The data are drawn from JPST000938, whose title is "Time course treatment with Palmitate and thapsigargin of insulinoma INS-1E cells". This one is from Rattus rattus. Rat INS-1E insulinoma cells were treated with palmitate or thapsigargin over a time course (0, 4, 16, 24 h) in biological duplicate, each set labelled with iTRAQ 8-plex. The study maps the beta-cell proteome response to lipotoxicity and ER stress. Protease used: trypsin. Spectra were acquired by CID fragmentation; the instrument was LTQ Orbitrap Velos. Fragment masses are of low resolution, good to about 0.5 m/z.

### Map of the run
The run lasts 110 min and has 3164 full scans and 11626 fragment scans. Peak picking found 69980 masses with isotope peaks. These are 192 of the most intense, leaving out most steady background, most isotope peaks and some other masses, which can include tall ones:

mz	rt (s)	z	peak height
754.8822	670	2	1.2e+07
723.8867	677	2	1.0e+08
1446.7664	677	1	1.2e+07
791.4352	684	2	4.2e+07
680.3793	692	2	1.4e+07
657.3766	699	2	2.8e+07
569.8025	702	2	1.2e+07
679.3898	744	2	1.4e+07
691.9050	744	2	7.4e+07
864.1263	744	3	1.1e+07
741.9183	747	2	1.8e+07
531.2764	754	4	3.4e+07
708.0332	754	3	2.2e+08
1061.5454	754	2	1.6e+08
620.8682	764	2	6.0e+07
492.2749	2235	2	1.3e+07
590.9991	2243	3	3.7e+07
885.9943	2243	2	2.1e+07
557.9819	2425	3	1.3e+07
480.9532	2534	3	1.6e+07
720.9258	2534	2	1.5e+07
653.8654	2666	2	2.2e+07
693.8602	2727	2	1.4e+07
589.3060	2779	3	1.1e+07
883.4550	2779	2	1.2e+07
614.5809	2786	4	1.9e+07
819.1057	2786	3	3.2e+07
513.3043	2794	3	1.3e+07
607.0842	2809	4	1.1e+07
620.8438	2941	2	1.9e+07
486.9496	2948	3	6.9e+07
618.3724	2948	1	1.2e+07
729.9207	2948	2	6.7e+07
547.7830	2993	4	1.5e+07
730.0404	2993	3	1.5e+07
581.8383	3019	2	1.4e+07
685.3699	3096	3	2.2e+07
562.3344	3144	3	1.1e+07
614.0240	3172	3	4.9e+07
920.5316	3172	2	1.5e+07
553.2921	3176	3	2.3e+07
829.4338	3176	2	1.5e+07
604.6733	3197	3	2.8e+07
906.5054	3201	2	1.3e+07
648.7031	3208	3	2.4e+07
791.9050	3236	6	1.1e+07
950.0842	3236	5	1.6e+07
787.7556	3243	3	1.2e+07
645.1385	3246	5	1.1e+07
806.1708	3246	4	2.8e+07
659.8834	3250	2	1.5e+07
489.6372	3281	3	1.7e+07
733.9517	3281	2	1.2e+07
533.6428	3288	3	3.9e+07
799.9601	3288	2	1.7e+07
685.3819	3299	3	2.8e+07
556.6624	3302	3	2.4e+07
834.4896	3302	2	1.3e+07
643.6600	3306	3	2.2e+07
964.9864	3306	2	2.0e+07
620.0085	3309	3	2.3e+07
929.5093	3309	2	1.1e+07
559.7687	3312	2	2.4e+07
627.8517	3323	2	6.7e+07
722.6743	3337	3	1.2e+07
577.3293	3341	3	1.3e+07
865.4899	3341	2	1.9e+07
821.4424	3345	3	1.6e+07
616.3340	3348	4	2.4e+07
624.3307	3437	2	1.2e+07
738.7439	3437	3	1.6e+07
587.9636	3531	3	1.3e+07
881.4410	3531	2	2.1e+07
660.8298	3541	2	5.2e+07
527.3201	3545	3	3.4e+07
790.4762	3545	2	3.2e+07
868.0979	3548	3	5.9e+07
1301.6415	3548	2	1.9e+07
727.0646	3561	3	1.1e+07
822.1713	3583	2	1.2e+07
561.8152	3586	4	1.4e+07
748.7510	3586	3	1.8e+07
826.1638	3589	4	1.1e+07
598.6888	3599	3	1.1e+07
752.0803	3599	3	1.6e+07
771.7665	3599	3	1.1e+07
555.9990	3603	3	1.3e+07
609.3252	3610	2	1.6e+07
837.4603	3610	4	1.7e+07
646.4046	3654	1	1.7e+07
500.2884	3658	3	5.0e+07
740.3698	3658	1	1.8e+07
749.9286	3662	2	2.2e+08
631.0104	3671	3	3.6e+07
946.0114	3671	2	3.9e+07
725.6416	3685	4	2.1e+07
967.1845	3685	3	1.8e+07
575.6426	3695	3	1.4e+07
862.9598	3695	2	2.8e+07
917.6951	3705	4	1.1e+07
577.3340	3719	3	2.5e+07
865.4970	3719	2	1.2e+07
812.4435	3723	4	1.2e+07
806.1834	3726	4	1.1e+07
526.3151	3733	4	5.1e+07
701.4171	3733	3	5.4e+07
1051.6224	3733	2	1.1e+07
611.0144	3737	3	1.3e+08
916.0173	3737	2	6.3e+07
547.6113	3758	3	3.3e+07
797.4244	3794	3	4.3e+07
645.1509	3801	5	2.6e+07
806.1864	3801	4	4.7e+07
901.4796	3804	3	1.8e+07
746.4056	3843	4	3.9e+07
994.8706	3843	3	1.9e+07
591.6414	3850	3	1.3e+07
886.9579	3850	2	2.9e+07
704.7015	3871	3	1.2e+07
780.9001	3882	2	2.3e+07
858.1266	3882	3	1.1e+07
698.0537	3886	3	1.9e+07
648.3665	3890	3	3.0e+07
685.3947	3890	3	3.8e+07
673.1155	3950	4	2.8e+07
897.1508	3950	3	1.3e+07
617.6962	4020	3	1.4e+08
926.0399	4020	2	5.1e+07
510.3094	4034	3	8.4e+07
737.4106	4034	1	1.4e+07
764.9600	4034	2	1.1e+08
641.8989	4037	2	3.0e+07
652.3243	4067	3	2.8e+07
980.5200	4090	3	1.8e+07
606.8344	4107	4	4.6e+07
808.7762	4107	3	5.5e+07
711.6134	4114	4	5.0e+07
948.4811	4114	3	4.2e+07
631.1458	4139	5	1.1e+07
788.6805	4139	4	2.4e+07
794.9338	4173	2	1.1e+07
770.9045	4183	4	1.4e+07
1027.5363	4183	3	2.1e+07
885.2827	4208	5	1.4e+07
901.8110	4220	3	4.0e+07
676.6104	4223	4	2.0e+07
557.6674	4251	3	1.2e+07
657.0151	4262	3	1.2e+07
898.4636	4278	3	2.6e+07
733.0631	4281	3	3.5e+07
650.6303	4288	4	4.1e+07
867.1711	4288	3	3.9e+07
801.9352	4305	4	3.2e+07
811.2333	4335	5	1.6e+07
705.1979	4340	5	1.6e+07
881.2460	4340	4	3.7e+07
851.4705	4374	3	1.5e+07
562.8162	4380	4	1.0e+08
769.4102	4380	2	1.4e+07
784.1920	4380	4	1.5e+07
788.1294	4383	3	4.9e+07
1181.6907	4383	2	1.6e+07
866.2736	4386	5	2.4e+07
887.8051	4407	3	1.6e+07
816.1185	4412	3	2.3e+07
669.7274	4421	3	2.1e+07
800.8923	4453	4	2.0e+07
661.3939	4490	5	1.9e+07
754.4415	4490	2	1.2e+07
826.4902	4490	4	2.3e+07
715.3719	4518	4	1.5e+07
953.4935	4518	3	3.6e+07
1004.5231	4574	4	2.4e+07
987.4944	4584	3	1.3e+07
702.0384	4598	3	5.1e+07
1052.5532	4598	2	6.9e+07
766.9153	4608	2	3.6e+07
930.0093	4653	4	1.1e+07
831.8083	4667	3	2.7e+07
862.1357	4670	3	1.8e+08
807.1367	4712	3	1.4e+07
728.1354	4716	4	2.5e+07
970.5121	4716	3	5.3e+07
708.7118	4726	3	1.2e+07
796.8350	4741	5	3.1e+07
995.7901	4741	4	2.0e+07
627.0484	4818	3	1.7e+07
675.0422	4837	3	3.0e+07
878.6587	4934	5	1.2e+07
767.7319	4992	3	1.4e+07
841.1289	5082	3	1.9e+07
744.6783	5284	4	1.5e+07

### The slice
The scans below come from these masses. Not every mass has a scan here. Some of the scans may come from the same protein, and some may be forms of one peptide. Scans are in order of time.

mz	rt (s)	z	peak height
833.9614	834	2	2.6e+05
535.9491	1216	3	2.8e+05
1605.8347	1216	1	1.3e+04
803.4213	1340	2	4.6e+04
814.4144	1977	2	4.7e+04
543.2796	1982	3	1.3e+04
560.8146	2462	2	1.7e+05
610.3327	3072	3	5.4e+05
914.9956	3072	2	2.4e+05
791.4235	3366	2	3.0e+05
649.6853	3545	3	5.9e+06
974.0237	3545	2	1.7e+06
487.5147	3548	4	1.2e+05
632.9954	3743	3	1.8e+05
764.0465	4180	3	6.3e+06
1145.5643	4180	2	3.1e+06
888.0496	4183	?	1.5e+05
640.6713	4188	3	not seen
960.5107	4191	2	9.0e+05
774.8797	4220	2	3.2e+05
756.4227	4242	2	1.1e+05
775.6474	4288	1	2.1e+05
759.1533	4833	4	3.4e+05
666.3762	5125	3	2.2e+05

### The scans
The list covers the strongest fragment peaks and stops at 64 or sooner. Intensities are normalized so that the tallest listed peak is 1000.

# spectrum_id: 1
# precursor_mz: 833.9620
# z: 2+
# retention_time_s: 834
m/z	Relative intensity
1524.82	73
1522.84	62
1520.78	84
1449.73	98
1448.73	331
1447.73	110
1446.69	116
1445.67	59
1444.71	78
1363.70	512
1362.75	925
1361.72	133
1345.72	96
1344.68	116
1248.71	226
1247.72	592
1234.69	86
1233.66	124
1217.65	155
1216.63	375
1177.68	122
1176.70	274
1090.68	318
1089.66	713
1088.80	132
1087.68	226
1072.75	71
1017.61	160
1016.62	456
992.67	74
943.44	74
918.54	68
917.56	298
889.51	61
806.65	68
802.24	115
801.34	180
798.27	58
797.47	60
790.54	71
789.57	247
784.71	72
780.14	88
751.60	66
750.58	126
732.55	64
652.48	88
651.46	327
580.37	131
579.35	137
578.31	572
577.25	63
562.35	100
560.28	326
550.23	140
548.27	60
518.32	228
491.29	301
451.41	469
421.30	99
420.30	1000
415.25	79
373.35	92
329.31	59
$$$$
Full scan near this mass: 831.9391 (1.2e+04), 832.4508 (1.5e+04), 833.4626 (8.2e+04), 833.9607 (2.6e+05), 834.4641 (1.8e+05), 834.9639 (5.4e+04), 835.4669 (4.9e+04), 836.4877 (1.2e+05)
Putative IDs:
#1 (itraq8)-DASPNQVAEK(itraq8)	confident
Peaks accounted for: [(451.41, "y1"), (580.37, "y2"), (651.46, "y3"), (750.58, "y4"), (992.67, "y6"), (1089.66, "y7"), (1176.70, "y8"), (1247.72, "y9"), (420.30, "b1"), (491.29, "b2"), (578.31, "b3"), (789.57, "b5"), (917.56, "b6"), (1016.62, "b7"), (1087.68, "b8"), (1216.63, "b9"), (562.35, "y2-H2O"), (732.55, "y4-H2O"), (1072.75, "y7-NH3"), (560.28, "b3-H2O"), (550.23, "a3"), (889.51, "a6"), (421.30, "b1 isotope"), (579.35, "b3 isotope"), (652.48, "y3 isotope"), (751.60, "y4 isotope"), (790.54, "b5 isotope"), (918.54, "b6 isotope"), (1017.61, "b7 isotope"), (1088.80, "b8 isotope"), (1090.68, "y7 isotope"), (1177.68, "y8 isotope"), (1217.65, "b9 isotope"), (1248.71, "y9 isotope")]

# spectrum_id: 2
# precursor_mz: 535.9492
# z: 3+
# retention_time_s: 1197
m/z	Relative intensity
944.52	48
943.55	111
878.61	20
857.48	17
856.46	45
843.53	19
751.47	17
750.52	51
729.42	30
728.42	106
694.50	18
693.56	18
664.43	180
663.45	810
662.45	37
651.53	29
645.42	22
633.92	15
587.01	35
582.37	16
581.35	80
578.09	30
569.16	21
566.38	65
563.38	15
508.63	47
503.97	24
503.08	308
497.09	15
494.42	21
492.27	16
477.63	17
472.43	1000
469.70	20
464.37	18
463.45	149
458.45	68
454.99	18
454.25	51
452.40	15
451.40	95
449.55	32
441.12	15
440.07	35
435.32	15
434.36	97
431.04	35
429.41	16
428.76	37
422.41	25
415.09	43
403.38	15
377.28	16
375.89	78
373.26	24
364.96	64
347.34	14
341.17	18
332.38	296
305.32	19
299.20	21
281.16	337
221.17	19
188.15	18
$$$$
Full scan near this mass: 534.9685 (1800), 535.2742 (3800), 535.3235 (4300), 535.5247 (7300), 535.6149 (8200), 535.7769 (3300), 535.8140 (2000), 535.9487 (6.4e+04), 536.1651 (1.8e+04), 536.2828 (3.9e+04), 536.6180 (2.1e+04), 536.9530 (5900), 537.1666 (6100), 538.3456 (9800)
Putative IDs:
#1 (itraq8)-EFM(ox)QSPDK(itraq8)	confident
Peaks accounted for: [(451.40, "y1"), (566.38, "y2"), (663.45, "y3"), (332.38, "y3²⁺"), (750.52, "y4"), (375.89, "y4²⁺"), (878.61, "y5"), (587.01, "y7²⁺"), (434.36, "b1"), (581.35, "b2"), (728.42, "b3"), (856.46, "b4"), (428.76, "b4²⁺"), (943.55, "b5"), (472.43, "b5²⁺"), (645.42, "y3-H2O"), (463.45, "b5-H2O²⁺"), (435.32, "b1 isotope"), (452.40, "y1 isotope"), (582.37, "b2 isotope"), (664.43, "y3 isotope"), (729.42, "b3 isotope"), (751.47, "y4 isotope"), (857.48, "b4 isotope"), (944.52, "b5 isotope")]

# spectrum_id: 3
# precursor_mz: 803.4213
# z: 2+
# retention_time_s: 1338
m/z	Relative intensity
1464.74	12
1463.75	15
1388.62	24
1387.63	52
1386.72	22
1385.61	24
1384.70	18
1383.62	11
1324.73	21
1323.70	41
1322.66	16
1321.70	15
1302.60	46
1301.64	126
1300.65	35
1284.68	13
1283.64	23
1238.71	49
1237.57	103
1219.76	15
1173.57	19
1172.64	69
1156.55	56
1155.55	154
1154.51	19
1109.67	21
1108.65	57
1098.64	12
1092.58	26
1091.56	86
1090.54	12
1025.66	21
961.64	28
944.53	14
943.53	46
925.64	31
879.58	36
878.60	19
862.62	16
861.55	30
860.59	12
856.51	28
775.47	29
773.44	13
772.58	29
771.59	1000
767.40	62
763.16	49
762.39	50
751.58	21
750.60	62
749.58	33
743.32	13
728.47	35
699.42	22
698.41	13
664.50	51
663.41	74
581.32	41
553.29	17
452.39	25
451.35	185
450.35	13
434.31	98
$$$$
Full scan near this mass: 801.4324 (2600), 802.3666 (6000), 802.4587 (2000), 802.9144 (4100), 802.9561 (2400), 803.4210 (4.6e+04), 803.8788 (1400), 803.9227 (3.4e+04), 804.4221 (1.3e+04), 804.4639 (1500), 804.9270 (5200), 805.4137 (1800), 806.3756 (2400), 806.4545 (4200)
The same neutral mass as scan 2, in a different charge state, but 2 min later. Recurring here: scan 2's b1, b2, b3, b4, b5, y1, y3 and y4.
Putative IDs:
#1 (itraq8)-EFM(ox)QSPDK(itraq8)	confident
Peaks accounted for: [(451.35, "y1"), (663.41, "y3"), (750.60, "y4"), (1025.66, "y6"), (1172.64, "y7"), (434.31, "b1"), (581.32, "b2"), (728.47, "b3"), (856.51, "b4"), (943.53, "b5"), (1155.55, "b7"), (861.55, "y5-NH3"), (452.39, "y1 isotope"), (751.58, "y4 isotope"), (862.62, "y5-NH3 isotope"), (944.53, "b5 isotope"), (1156.55, "b7 isotope"), (1173.57, "y7 isotope")]

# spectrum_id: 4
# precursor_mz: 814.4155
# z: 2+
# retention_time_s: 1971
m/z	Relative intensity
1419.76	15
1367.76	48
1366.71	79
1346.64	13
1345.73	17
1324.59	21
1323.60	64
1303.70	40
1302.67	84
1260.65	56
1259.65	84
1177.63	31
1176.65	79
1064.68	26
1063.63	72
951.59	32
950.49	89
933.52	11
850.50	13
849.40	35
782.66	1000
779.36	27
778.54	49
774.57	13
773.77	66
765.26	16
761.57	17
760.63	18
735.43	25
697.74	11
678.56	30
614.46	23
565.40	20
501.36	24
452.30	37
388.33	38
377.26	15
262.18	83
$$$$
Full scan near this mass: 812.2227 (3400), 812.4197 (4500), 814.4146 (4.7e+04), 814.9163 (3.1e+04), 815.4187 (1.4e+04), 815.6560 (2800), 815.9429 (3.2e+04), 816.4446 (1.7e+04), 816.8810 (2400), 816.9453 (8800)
Putative IDs:
#1 (itraq8)-M(ox)LLTNTQEDSR	confident
Peaks accounted for: [(262.18, "y2"), (377.26, "y3"), (735.43, "y6"), (849.40, "y7"), (950.49, "y8"), (1063.63, "y9"), (1176.65, "y10"), (452.30, "b1"), (565.40, "b2"), (678.56, "b3"), (1366.71, "b9"), (850.50, "y7 isotope"), (951.59, "y8 isotope"), (1064.68, "y9 isotope"), (1177.63, "y10 isotope"), (1367.76, "b9 isotope")]

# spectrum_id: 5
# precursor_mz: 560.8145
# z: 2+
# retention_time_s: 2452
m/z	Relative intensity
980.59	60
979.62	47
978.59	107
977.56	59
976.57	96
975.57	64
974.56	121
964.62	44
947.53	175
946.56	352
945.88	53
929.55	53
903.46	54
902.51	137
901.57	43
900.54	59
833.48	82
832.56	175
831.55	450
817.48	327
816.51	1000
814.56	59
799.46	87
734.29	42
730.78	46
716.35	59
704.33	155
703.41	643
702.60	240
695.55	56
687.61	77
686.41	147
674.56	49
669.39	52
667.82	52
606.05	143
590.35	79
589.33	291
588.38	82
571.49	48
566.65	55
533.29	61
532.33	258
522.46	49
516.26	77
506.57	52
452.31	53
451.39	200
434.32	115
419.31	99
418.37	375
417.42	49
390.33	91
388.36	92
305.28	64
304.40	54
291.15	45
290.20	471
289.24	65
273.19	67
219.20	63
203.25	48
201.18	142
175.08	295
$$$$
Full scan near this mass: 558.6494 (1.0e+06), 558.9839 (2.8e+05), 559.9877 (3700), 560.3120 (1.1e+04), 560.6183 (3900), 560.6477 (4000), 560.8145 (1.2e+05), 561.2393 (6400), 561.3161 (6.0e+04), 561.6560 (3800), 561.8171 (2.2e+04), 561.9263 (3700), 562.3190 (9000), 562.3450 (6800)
Putative IDs:
#1 (itraq8)-LNALDDR	possible
#2 (itraq8)-LNGLEDR	unlikely
More than one sequence is compatible with the scan.
Peaks accounted for (first sequence): [(175.08, "y1"), (290.20, "y2"), (589.33, "y5"), (703.41, "y6"), (418.37, "b1"), (532.33, "b2"), (716.35, "b4"), (831.55, "b5"), (946.56, "b6"), (273.19, "y2-NH3"), (686.41, "y6-NH3"), (814.56, "b5-NH3"), (929.55, "b6-NH3"), (390.33, "a1"), (419.31, "b1 isotope"), (533.29, "b2 isotope"), (590.35, "y5 isotope"), (704.33, "y6 isotope"), (832.56, "b5 isotope"), (947.53, "b6 isotope")]

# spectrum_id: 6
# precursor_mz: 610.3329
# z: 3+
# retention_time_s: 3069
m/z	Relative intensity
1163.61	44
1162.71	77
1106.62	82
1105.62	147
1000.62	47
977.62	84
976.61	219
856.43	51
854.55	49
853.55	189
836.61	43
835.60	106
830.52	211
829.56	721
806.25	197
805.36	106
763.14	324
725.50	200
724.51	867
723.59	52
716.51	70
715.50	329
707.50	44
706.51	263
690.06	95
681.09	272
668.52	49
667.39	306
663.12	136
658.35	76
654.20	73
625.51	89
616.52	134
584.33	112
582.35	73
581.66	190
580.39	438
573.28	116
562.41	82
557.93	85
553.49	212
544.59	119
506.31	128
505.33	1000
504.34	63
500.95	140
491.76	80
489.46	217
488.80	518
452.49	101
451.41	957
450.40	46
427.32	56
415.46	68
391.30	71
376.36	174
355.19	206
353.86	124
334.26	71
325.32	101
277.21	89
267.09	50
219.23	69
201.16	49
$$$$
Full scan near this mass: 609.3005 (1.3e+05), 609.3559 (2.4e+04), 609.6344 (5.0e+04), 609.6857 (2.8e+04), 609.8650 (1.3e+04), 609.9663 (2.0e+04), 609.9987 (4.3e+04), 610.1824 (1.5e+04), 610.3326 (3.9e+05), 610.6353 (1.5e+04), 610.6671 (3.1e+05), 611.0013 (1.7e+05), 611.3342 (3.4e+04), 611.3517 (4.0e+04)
Putative IDs:
#1 (itraq8)-AEPLNFEGSEK(itraq8)	confident
Peaks accounted for: [(451.41, "y1"), (580.39, "y2"), (667.39, "y3"), (334.26, "y3²⁺"), (724.51, "y4"), (853.55, "y5"), (427.32, "y5²⁺"), (1000.62, "y6"), (500.95, "y6²⁺"), (557.93, "y7²⁺"), (663.12, "y9²⁺"), (376.36, "b1"), (505.33, "b2"), (715.50, "b4"), (829.56, "b5"), (415.46, "b5²⁺"), (976.61, "b6"), (488.80, "b6²⁺"), (1105.62, "b7"), (553.49, "b7²⁺"), (1162.71, "b8"), (625.51, "b9²⁺"), (690.06, "b10²⁺"), (562.41, "y2-H2O"), (706.51, "y4-H2O"), (584.33, "b3-H2O"), (544.59, "b7-H2O²⁺"), (616.52, "b9-H2O²⁺"), (681.09, "b10-H2O²⁺"), (452.49, "y1 isotope"), (506.31, "b2 isotope"), (668.52, "y3 isotope"), (716.51, "b4 isotope"), (725.50, "y4 isotope"), (830.52, "b5 isotope"), (854.55, "y5 isotope"), (977.62, "b6 isotope"), (1106.62, "b7 isotope"), (1163.61, "b8 isotope")]

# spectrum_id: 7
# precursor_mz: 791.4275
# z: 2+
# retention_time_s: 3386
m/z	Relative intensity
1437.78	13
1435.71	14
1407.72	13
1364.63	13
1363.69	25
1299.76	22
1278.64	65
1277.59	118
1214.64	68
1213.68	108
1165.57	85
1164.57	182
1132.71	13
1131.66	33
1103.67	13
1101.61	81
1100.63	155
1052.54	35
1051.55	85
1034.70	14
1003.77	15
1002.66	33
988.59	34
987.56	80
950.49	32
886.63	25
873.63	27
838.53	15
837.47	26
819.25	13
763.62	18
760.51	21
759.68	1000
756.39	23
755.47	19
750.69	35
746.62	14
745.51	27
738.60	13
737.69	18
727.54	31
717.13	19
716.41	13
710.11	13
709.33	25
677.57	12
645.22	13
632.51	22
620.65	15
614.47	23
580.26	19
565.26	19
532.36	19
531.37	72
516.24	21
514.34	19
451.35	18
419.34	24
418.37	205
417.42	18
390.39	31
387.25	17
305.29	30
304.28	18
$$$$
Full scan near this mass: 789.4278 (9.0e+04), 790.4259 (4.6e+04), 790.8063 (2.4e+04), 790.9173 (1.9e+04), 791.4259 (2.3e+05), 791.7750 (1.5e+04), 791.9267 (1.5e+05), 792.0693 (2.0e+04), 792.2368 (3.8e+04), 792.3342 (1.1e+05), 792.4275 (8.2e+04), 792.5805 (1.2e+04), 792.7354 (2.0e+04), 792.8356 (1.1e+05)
Putative IDs:
#1 (itraq8)-IITLQEEM(ox)ER	confident
Peaks accounted for: [(580.26, "y4"), (709.33, "y5"), (837.47, "y6"), (950.49, "y7"), (1051.55, "y8"), (1164.57, "y9"), (418.37, "b1"), (531.37, "b2"), (632.51, "b3"), (745.51, "b4"), (873.63, "b5"), (1002.66, "b6"), (1131.66, "b7"), (614.47, "b3-H2O"), (727.54, "b4-H2O"), (390.39, "a1"), (532.36, "b2 isotope"), (746.62, "b4 isotope"), (838.53, "y6 isotope"), (1003.77, "b6 isotope"), (1052.54, "y8 isotope"), (1132.71, "b7 isotope"), (1165.57, "y9 isotope")]

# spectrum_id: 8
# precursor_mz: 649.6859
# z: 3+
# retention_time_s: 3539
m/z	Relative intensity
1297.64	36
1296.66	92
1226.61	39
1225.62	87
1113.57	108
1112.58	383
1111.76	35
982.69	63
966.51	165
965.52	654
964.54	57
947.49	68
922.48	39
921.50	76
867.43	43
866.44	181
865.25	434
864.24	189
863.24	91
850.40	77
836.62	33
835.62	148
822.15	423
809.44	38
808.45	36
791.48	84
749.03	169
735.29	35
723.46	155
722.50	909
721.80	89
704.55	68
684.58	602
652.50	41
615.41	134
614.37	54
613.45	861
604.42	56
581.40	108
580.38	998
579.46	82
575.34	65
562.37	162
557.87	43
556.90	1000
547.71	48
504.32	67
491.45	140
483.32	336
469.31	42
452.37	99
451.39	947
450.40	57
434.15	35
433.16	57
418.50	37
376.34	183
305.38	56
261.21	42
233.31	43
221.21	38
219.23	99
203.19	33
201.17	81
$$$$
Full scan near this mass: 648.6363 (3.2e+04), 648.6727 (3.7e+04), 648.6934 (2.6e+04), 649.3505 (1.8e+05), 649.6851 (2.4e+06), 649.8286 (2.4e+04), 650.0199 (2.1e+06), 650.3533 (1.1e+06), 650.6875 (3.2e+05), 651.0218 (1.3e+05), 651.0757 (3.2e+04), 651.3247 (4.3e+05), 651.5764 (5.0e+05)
Putative IDs:
#1 (itraq8)-ADC(cam)ASGVFLAAEK(itraq8)	confident
Peaks accounted for: [(451.39, "y1"), (580.38, "y2"), (722.50, "y4"), (835.62, "y5"), (418.50, "y5²⁺"), (982.69, "y6"), (376.34, "b1"), (491.45, "b2"), (809.44, "b5"), (965.52, "b7"), (483.32, "b7²⁺"), (1112.58, "b8"), (556.90, "b8²⁺"), (1225.62, "b9"), (1296.66, "b10"), (684.58, "b11²⁺"), (749.03, "b12²⁺"), (562.37, "y2-H2O"), (791.48, "b5-H2O"), (947.49, "b7-H2O"), (613.45, "y9²⁺ or b9²⁺"), (452.37, "y1 isotope"), (581.40, "y2 isotope"), (723.46, "y4 isotope"), (836.62, "y5 isotope"), (966.51, "b7 isotope"), (1113.57, "b8 isotope"), (1226.61, "b9 isotope"), (1297.64, "b10 isotope")]

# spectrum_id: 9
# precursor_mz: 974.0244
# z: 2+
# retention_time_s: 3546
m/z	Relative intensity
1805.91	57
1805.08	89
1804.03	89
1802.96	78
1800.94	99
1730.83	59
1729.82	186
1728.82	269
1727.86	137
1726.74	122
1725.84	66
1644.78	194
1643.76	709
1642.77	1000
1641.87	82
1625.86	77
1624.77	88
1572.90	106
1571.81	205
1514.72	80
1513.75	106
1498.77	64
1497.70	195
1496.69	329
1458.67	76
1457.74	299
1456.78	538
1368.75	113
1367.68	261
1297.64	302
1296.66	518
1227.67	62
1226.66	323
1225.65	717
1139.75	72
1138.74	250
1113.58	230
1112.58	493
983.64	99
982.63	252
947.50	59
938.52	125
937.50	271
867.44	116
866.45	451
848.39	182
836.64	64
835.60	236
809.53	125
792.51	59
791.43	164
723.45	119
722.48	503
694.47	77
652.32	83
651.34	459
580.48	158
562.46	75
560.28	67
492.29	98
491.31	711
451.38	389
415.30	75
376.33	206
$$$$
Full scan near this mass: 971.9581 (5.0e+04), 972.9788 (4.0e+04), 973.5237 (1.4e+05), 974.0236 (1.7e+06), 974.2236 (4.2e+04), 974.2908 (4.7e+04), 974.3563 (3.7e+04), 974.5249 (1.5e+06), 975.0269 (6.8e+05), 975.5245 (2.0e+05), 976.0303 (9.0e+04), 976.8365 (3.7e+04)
The same neutral mass as scan 8, at another charge and at about the same time. Shared peaks include scan 8's b2, b5, b8, y1, y2, y4, y5 and y6.
Putative IDs:
#1 (itraq8)-ADC(cam)ASGVFLAAEK(itraq8)	confident
Peaks accounted for: [(451.38, "y1"), (580.48, "y2"), (722.48, "y4"), (835.60, "y5"), (982.63, "y6"), (1138.74, "y8"), (1456.78, "y11"), (1571.81, "y12"), (376.33, "b1"), (491.31, "b2"), (809.53, "b5"), (866.45, "b6"), (1112.58, "b8"), (1367.68, "b11"), (1496.69, "b12"), (562.46, "y2-H2O"), (791.43, "b5-H2O"), (848.39, "b6-H2O"), (947.50, "b7-H2O"), (694.47, "a4"), (937.50, "a7"), (651.34, "b3 or y3"), (1225.65, "y9 or b9"), (1296.66, "b10 or y10"), (492.29, "b2 isotope"), (723.45, "y4 isotope"), (792.51, "b5-H2O isotope"), (836.64, "y5 isotope"), (867.44, "b6 isotope"), (983.64, "y6 isotope"), (1113.58, "b8 isotope"), (1139.75, "y8 isotope"), (1368.75, "b11 isotope"), (1457.74, "y11 isotope"), (1497.70, "b12 isotope"), (1572.90, "y12 isotope")]

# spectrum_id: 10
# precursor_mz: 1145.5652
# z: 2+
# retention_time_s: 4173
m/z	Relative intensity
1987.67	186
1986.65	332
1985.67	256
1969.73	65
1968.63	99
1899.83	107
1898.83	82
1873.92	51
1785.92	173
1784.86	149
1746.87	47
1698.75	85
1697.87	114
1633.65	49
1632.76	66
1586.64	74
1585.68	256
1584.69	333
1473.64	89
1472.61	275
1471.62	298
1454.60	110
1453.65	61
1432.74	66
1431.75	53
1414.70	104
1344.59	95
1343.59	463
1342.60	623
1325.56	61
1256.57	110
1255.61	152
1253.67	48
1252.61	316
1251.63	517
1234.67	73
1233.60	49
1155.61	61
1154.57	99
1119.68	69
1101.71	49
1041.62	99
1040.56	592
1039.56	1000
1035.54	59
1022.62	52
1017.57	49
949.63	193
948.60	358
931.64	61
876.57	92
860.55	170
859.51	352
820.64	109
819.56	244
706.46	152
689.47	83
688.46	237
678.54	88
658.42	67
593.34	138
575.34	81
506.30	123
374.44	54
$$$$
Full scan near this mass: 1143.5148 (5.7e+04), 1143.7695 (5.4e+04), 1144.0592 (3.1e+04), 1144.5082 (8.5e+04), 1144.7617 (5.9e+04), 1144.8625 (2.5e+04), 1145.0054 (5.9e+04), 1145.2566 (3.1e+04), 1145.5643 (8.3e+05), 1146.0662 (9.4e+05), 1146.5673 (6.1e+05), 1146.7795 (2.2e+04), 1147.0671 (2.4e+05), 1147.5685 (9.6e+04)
Putative IDs:
#1 (itraq8)-SNSLLESTDYW(diox)LQNQR	probable
Peaks accounted for: [(658.42, "y5"), (876.57, "y6"), (1039.56, "y7"), (1154.57, "y8"), (1255.61, "y9"), (1342.60, "y10"), (1471.62, "y11"), (1584.69, "y12"), (1697.87, "y13"), (1784.86, "y14"), (1898.83, "y15"), (506.30, "b2"), (593.34, "b3"), (706.46, "b4"), (819.56, "b5"), (948.60, "b6"), (1035.54, "b7"), (1251.63, "b9"), (1414.70, "b10"), (1632.76, "b11"), (1873.92, "b13"), (859.51, "y6-NH3"), (1022.62, "y7-NH3"), (1325.56, "y10-NH3"), (1453.65, "y11-H2O"), (1454.60, "y11-NH3"), (575.34, "b3-H2O"), (688.46, "b4-H2O"), (931.64, "b6-NH3"), (1017.57, "b7-H2O"), (1119.68, "b8-NH3"), (1233.60, "b9-H2O"), (1234.67, "b9-NH3"), (678.54, "a4"), (820.64, "b5 isotope"), (860.55, "y6-NH3 isotope"), (949.63, "b6 isotope"), (1040.56, "y7 isotope"), (1155.61, "y8 isotope"), (1252.61, "b9 isotope"), (1256.57, "y9 isotope"), (1343.59, "y10 isotope"), (1472.61, "y11 isotope"), (1585.68, "y12 isotope"), (1633.65, "b11 isotope"), (1698.75, "y13 isotope"), (1785.92, "y14 isotope"), (1899.83, "y15 isotope")]

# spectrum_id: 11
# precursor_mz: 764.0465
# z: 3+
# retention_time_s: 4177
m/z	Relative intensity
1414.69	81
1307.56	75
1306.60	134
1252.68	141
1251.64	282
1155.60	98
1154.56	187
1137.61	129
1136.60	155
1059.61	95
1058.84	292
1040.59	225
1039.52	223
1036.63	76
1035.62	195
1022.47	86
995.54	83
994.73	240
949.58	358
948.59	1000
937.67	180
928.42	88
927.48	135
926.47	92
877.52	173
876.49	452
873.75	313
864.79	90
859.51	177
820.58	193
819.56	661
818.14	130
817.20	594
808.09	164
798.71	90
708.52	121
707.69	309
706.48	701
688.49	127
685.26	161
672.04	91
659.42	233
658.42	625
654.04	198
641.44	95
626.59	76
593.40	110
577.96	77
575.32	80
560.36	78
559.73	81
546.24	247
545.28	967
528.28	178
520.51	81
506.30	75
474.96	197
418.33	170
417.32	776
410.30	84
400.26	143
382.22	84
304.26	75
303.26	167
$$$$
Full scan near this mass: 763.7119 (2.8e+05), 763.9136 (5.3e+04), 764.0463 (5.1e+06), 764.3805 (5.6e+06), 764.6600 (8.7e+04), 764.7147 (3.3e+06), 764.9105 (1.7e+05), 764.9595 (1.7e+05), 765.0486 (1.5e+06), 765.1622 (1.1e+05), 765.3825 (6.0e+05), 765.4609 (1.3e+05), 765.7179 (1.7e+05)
The same neutral mass as scan 10, at another charge and at about the same time. The peaks in common include scan 10's b6, b7, b9, b10, y5, y6, y7 and y8.
Putative IDs:
#1 (itraq8)-SNSLLESTDYW(diox)LQNQR	probable
Peaks accounted for: [(303.26, "y2"), (417.32, "y3"), (545.28, "y4"), (658.42, "y5"), (876.49, "y6"), (1039.52, "y7"), (520.51, "y7²⁺"), (1154.56, "y8"), (577.96, "y8²⁺"), (672.04, "y10²⁺"), (506.30, "b2"), (593.40, "b3"), (706.48, "b4"), (819.56, "b5"), (948.59, "b6"), (474.96, "b6²⁺"), (1035.62, "b7"), (1251.64, "b9"), (626.59, "b9²⁺"), (1414.69, "b10"), (817.20, "b11²⁺"), (873.75, "b12²⁺"), (937.67, "b13²⁺"), (994.73, "b14²⁺"), (1058.84, "b15²⁺"), (400.26, "y3-NH3"), (528.28, "y4-NH3"), (641.44, "y5-NH3"), (859.51, "y6-NH3"), (575.32, "b3-H2O"), (688.49, "b4-H2O"), (808.09, "b11-H2O²⁺"), (1136.60, "b8 or y8-H2O"), (418.33, "y3 isotope"), (546.24, "y4 isotope"), (659.42, "y5 isotope"), (820.58, "b5 isotope"), (877.52, "y6 isotope"), (949.58, "b6 isotope"), (1036.63, "b7 isotope"), (1155.60, "y8 isotope"), (1252.68, "b9 isotope")]

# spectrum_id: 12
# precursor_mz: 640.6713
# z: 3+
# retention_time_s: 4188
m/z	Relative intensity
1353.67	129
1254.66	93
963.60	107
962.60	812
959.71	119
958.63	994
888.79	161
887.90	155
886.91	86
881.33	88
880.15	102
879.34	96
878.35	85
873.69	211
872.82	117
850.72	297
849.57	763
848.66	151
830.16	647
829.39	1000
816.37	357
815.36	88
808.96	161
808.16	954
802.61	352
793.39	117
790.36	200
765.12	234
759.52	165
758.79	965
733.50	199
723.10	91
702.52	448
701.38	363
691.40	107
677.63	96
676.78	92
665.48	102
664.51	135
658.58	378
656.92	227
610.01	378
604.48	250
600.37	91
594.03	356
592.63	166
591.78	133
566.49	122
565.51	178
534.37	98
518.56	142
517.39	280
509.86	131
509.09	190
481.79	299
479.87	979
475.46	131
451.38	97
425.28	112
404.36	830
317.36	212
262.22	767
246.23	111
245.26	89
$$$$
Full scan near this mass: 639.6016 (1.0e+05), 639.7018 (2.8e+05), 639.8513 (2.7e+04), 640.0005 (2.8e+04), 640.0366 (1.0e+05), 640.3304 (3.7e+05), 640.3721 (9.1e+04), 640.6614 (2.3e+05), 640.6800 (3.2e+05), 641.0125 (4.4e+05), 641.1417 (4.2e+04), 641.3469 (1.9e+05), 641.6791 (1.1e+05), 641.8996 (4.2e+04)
Putative IDs:
#1 (itraq8)-TQADELPAC(cam)LLSAAR	probable
Peaks accounted for: [(246.23, "y2"), (317.36, "y3"), (404.36, "y4"), (517.39, "y5"), (958.63, "y9"), (479.87, "y9²⁺"), (658.58, "y12²⁺"), (534.37, "b2"), (849.57, "b5"), (962.60, "b6"), (802.61, "b12²⁺"), (873.69, "b14²⁺"), (702.52, "b10²⁺ or b4-H2O"), (850.72, "b5 isotope"), (959.71, "y9 isotope"), (963.60, "b6 isotope")]

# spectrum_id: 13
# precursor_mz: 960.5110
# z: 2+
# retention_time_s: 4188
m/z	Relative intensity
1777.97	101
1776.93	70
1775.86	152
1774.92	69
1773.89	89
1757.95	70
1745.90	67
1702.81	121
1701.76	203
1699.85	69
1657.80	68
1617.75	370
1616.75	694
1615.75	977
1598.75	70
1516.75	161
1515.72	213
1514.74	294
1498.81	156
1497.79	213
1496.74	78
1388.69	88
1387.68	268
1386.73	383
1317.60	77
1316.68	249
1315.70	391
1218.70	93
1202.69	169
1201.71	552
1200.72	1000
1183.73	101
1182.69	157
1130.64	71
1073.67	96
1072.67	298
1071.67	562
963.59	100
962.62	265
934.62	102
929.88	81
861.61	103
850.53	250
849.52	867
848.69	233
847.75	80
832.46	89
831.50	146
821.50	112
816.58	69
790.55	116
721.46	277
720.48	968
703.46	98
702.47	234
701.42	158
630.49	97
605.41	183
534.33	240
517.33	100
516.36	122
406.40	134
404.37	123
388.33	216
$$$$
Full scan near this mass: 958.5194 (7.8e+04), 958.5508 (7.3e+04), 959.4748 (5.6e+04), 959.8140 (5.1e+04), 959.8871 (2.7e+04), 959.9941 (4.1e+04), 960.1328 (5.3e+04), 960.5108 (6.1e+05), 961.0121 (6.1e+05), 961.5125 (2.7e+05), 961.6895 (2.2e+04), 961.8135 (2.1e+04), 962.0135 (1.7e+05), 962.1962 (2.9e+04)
Same neutral mass as scan 12, at another charge and at about the same time. Recurring here: scan 12's b2, b5, b6 and y4.
Putative IDs:
#1 (itraq8)-TQADELPAC(cam)LLSAAR	confident
Peaks accounted for: [(404.37, "y4"), (630.49, "y6"), (790.55, "y7"), (861.61, "y8"), (1071.67, "y10"), (1200.72, "y11"), (1315.70, "y12"), (1386.73, "y13"), (1514.74, "y14"), (406.40, "b1"), (534.33, "b2"), (605.41, "b3"), (720.48, "b4"), (849.52, "b5"), (962.62, "b6"), (1130.64, "b8"), (1745.90, "b14"), (1182.69, "y11-H2O"), (1496.74, "y14-H2O"), (1497.79, "y14-NH3"), (516.36, "b2-H2O"), (702.47, "b4-H2O"), (831.50, "b5-H2O"), (1657.80, "b13-NH3"), (821.50, "a5"), (934.62, "a6"), (517.33, "y5 or b2-NH3"), (721.46, "b4 isotope"), (850.53, "b5 isotope"), (963.59, "b6 isotope"), (1072.67, "y10 isotope"), (1183.73, "y11-H2O isotope"), (1201.71, "y11 isotope"), (1316.68, "y12 isotope"), (1387.68, "y13 isotope"), (1515.72, "y14 isotope")]

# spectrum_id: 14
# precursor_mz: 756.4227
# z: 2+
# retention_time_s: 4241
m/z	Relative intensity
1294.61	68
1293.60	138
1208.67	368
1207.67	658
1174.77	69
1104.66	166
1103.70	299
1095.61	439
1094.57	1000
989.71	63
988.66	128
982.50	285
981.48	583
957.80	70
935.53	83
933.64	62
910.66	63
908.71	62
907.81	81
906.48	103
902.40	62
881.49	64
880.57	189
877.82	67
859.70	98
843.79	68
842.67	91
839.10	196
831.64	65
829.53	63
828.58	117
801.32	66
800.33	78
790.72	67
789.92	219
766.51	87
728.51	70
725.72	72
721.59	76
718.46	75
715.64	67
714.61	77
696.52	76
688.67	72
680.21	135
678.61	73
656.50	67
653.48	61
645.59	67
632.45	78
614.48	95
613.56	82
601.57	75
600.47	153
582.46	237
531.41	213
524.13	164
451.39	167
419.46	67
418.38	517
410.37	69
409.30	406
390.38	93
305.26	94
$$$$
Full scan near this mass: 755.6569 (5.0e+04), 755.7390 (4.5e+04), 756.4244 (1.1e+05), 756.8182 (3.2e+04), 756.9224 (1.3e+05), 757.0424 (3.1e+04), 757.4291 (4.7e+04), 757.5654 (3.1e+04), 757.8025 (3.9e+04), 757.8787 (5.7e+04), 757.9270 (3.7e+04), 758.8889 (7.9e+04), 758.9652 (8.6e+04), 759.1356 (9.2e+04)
Putative IDs:
#1 (itraq8)-IITNLEN(deam)AYR	confident
Peaks accounted for: [(409.30, "y3"), (653.48, "y5"), (766.51, "y6"), (880.57, "y7"), (981.48, "y8"), (1094.57, "y9"), (418.38, "b1"), (531.41, "b2"), (632.45, "b3"), (859.70, "b5"), (988.66, "b6"), (1103.70, "b7"), (1174.77, "b8"), (614.48, "b3-H2O"), (728.51, "b4-H2O"), (842.67, "b5-NH3"), (390.38, "a1"), (718.46, "a4"), (831.64, "a5"), (410.37, "y3 isotope"), (419.46, "b1 isotope"), (881.49, "y7 isotope"), (982.50, "y8 isotope"), (989.71, "b6 isotope"), (1095.61, "y9 isotope"), (1104.66, "b7 isotope")]

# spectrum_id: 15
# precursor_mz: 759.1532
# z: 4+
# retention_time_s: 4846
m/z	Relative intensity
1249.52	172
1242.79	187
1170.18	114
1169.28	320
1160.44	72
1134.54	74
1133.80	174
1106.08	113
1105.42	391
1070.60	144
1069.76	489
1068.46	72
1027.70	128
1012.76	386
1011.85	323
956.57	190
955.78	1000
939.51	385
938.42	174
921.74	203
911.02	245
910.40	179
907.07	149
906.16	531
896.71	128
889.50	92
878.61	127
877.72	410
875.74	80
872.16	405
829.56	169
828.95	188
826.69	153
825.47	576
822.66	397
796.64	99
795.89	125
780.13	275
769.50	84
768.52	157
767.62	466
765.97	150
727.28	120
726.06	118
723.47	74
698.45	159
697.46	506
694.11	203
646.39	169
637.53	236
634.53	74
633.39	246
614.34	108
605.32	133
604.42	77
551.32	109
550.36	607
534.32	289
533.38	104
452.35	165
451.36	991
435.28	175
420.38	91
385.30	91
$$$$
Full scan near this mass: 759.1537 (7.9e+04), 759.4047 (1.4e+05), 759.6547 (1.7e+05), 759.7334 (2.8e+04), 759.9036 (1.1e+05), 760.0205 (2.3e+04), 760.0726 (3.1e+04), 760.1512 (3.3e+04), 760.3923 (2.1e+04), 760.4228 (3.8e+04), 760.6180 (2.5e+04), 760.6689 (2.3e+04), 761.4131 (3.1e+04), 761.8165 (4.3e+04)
Putative IDs:
#1 (itraq8)-N(deam)GVGLEFNHLFGYGVLDAGAM(ox)VK(itraq8)	probable
Peaks accounted for: [(451.36, "y1"), (550.36, "y2"), (697.46, "y3"), (768.52, "y4"), (825.47, "y5"), (420.38, "b1"), (633.39, "b4"), (637.53, "b9²⁺"), (694.11, "b10²⁺"), (767.62, "b11²⁺"), (795.89, "b12²⁺"), (877.72, "b13²⁺"), (906.16, "b14²⁺"), (955.78, "b15²⁺"), (1011.85, "b16²⁺"), (1069.76, "b17²⁺"), (1105.42, "b18²⁺"), (1133.80, "b19²⁺"), (1169.28, "b20²⁺"), (1242.79, "b21²⁺"), (533.38, "y2-NH3"), (872.16, "y22³⁺ or y14-H2O²⁺"), (452.35, "y1 isotope"), (551.32, "y2 isotope"), (634.53, "b4 isotope"), (698.45, "y3 isotope"), (769.50, "y4 isotope")]

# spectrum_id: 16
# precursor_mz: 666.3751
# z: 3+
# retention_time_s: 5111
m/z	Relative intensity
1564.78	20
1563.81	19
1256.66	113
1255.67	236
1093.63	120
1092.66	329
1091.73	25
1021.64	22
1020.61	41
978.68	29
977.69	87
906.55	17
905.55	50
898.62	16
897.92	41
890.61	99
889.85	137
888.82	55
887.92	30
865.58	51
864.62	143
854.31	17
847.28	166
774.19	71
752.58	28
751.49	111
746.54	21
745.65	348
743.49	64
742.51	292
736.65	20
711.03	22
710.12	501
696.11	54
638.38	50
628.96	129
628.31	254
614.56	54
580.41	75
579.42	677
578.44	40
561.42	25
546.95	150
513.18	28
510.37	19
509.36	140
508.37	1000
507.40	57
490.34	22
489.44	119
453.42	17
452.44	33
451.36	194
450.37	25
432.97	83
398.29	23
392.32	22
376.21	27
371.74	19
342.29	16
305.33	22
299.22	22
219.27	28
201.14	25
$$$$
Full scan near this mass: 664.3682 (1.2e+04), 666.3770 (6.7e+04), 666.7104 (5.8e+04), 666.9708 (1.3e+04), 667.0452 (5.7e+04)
Putative IDs:
#1 (itraq8)-GFELLLDYYAGK(itraq8)	confident
Peaks accounted for: [(451.36, "y1"), (508.37, "y2"), (579.42, "y3"), (742.51, "y4"), (905.55, "y5"), (1020.61, "y6"), (638.38, "b3"), (751.49, "b4"), (864.62, "b5"), (432.97, "b5²⁺"), (977.69, "b6"), (489.44, "b6²⁺"), (1092.66, "b7"), (546.95, "b7²⁺"), (1255.67, "b8"), (628.31, "b8²⁺"), (710.12, "b9²⁺"), (745.65, "b10²⁺"), (774.19, "b11²⁺"), (561.42, "y3-H2O"), (452.44, "y1 isotope"), (580.41, "y3 isotope"), (743.49, "y4 isotope"), (752.58, "b4 isotope"), (865.58, "b5 isotope"), (906.55, "y5 isotope"), (978.68, "b6 isotope"), (1021.64, "y6 isotope"), (1093.63, "b7 isotope"), (1256.66, "b8 isotope")]

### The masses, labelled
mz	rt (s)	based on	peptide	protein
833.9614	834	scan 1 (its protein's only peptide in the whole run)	(itraq8)-DASPNQVAEK(itraq8)	Emc8 (rests on one peptide)
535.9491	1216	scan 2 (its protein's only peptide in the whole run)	(itraq8)-EFM(ox)QSPDK(itraq8)	Pacc1 (rests on one peptide)
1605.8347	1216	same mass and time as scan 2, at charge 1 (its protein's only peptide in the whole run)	(itraq8)-EFM(ox)QSPDK(itraq8)	Pacc1 (rests on one peptide)
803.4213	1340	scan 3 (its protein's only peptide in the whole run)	(itraq8)-EFM(ox)QSPDK(itraq8)	Pacc1 (rests on one peptide)
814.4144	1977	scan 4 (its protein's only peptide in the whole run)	(itraq8)-M(ox)LLTNTQEDSR	Vps13d (rests on one peptide)
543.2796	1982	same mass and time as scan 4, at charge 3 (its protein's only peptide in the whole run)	(itraq8)-M(ox)LLTNTQEDSR	Vps13d (rests on one peptide)
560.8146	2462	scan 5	(itraq8)-LNALDDR (only a guess)	-
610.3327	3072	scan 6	(itraq8)-AEPLNFEGSEK(itraq8)	Hexb
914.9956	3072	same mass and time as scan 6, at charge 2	(itraq8)-AEPLNFEGSEK(itraq8)	Hexb
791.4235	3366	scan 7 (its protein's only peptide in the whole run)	(itraq8)-IITLQEEM(ox)ER	Rufy3 (rests on one peptide)
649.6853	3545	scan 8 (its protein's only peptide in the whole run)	(itraq8)-ADC(cam)ASGVFLAAEK(itraq8)	Ap1g1 (rests on one peptide)
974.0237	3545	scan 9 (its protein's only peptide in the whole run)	(itraq8)-ADC(cam)ASGVFLAAEK(itraq8)	Ap1g1 (rests on one peptide)
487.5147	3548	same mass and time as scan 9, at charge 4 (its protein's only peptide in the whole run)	(itraq8)-ADC(cam)ASGVFLAAEK(itraq8)	Ap1g1 (rests on one peptide)
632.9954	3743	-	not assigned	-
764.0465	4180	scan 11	(itraq8)-SNSLLESTDYW(diox)LQNQR	Sphkap
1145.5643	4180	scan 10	(itraq8)-SNSLLESTDYW(diox)LQNQR	Sphkap
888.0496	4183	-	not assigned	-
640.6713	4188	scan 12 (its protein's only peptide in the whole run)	(itraq8)-TQADELPAC(cam)LLSAAR	Araf (rests on one peptide)
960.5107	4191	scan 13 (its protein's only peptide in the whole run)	(itraq8)-TQADELPAC(cam)LLSAAR	Araf (rests on one peptide)
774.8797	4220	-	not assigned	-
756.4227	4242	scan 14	(itraq8)-IITNLEN(deam)AYR	Hexb
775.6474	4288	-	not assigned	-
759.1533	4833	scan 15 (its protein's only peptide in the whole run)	(itraq8)-N(deam)GVGLEFNHLFGYGVLDAGAM(ox)VK(itraq8)	Pcsk2 (rests on one peptide)
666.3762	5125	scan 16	(itraq8)-GFELLLDYYAGK(itraq8)	Sphkap

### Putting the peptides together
- Scans 6 and 14: 2 peptides of Beta-hexosaminidase subunit beta (Hexb, Q6AXR4, Rattus norvegicus). These scans cover residues 444-454 and 496-505 of its 537 residues.
- Scans 10, 11 and 16: 2 peptides of A-kinase anchor protein SPHKAP (Sphkap, P0C6C0, Rattus norvegicus). These scans cover residues 48-63 and 1124-1135 of its 1683 residues.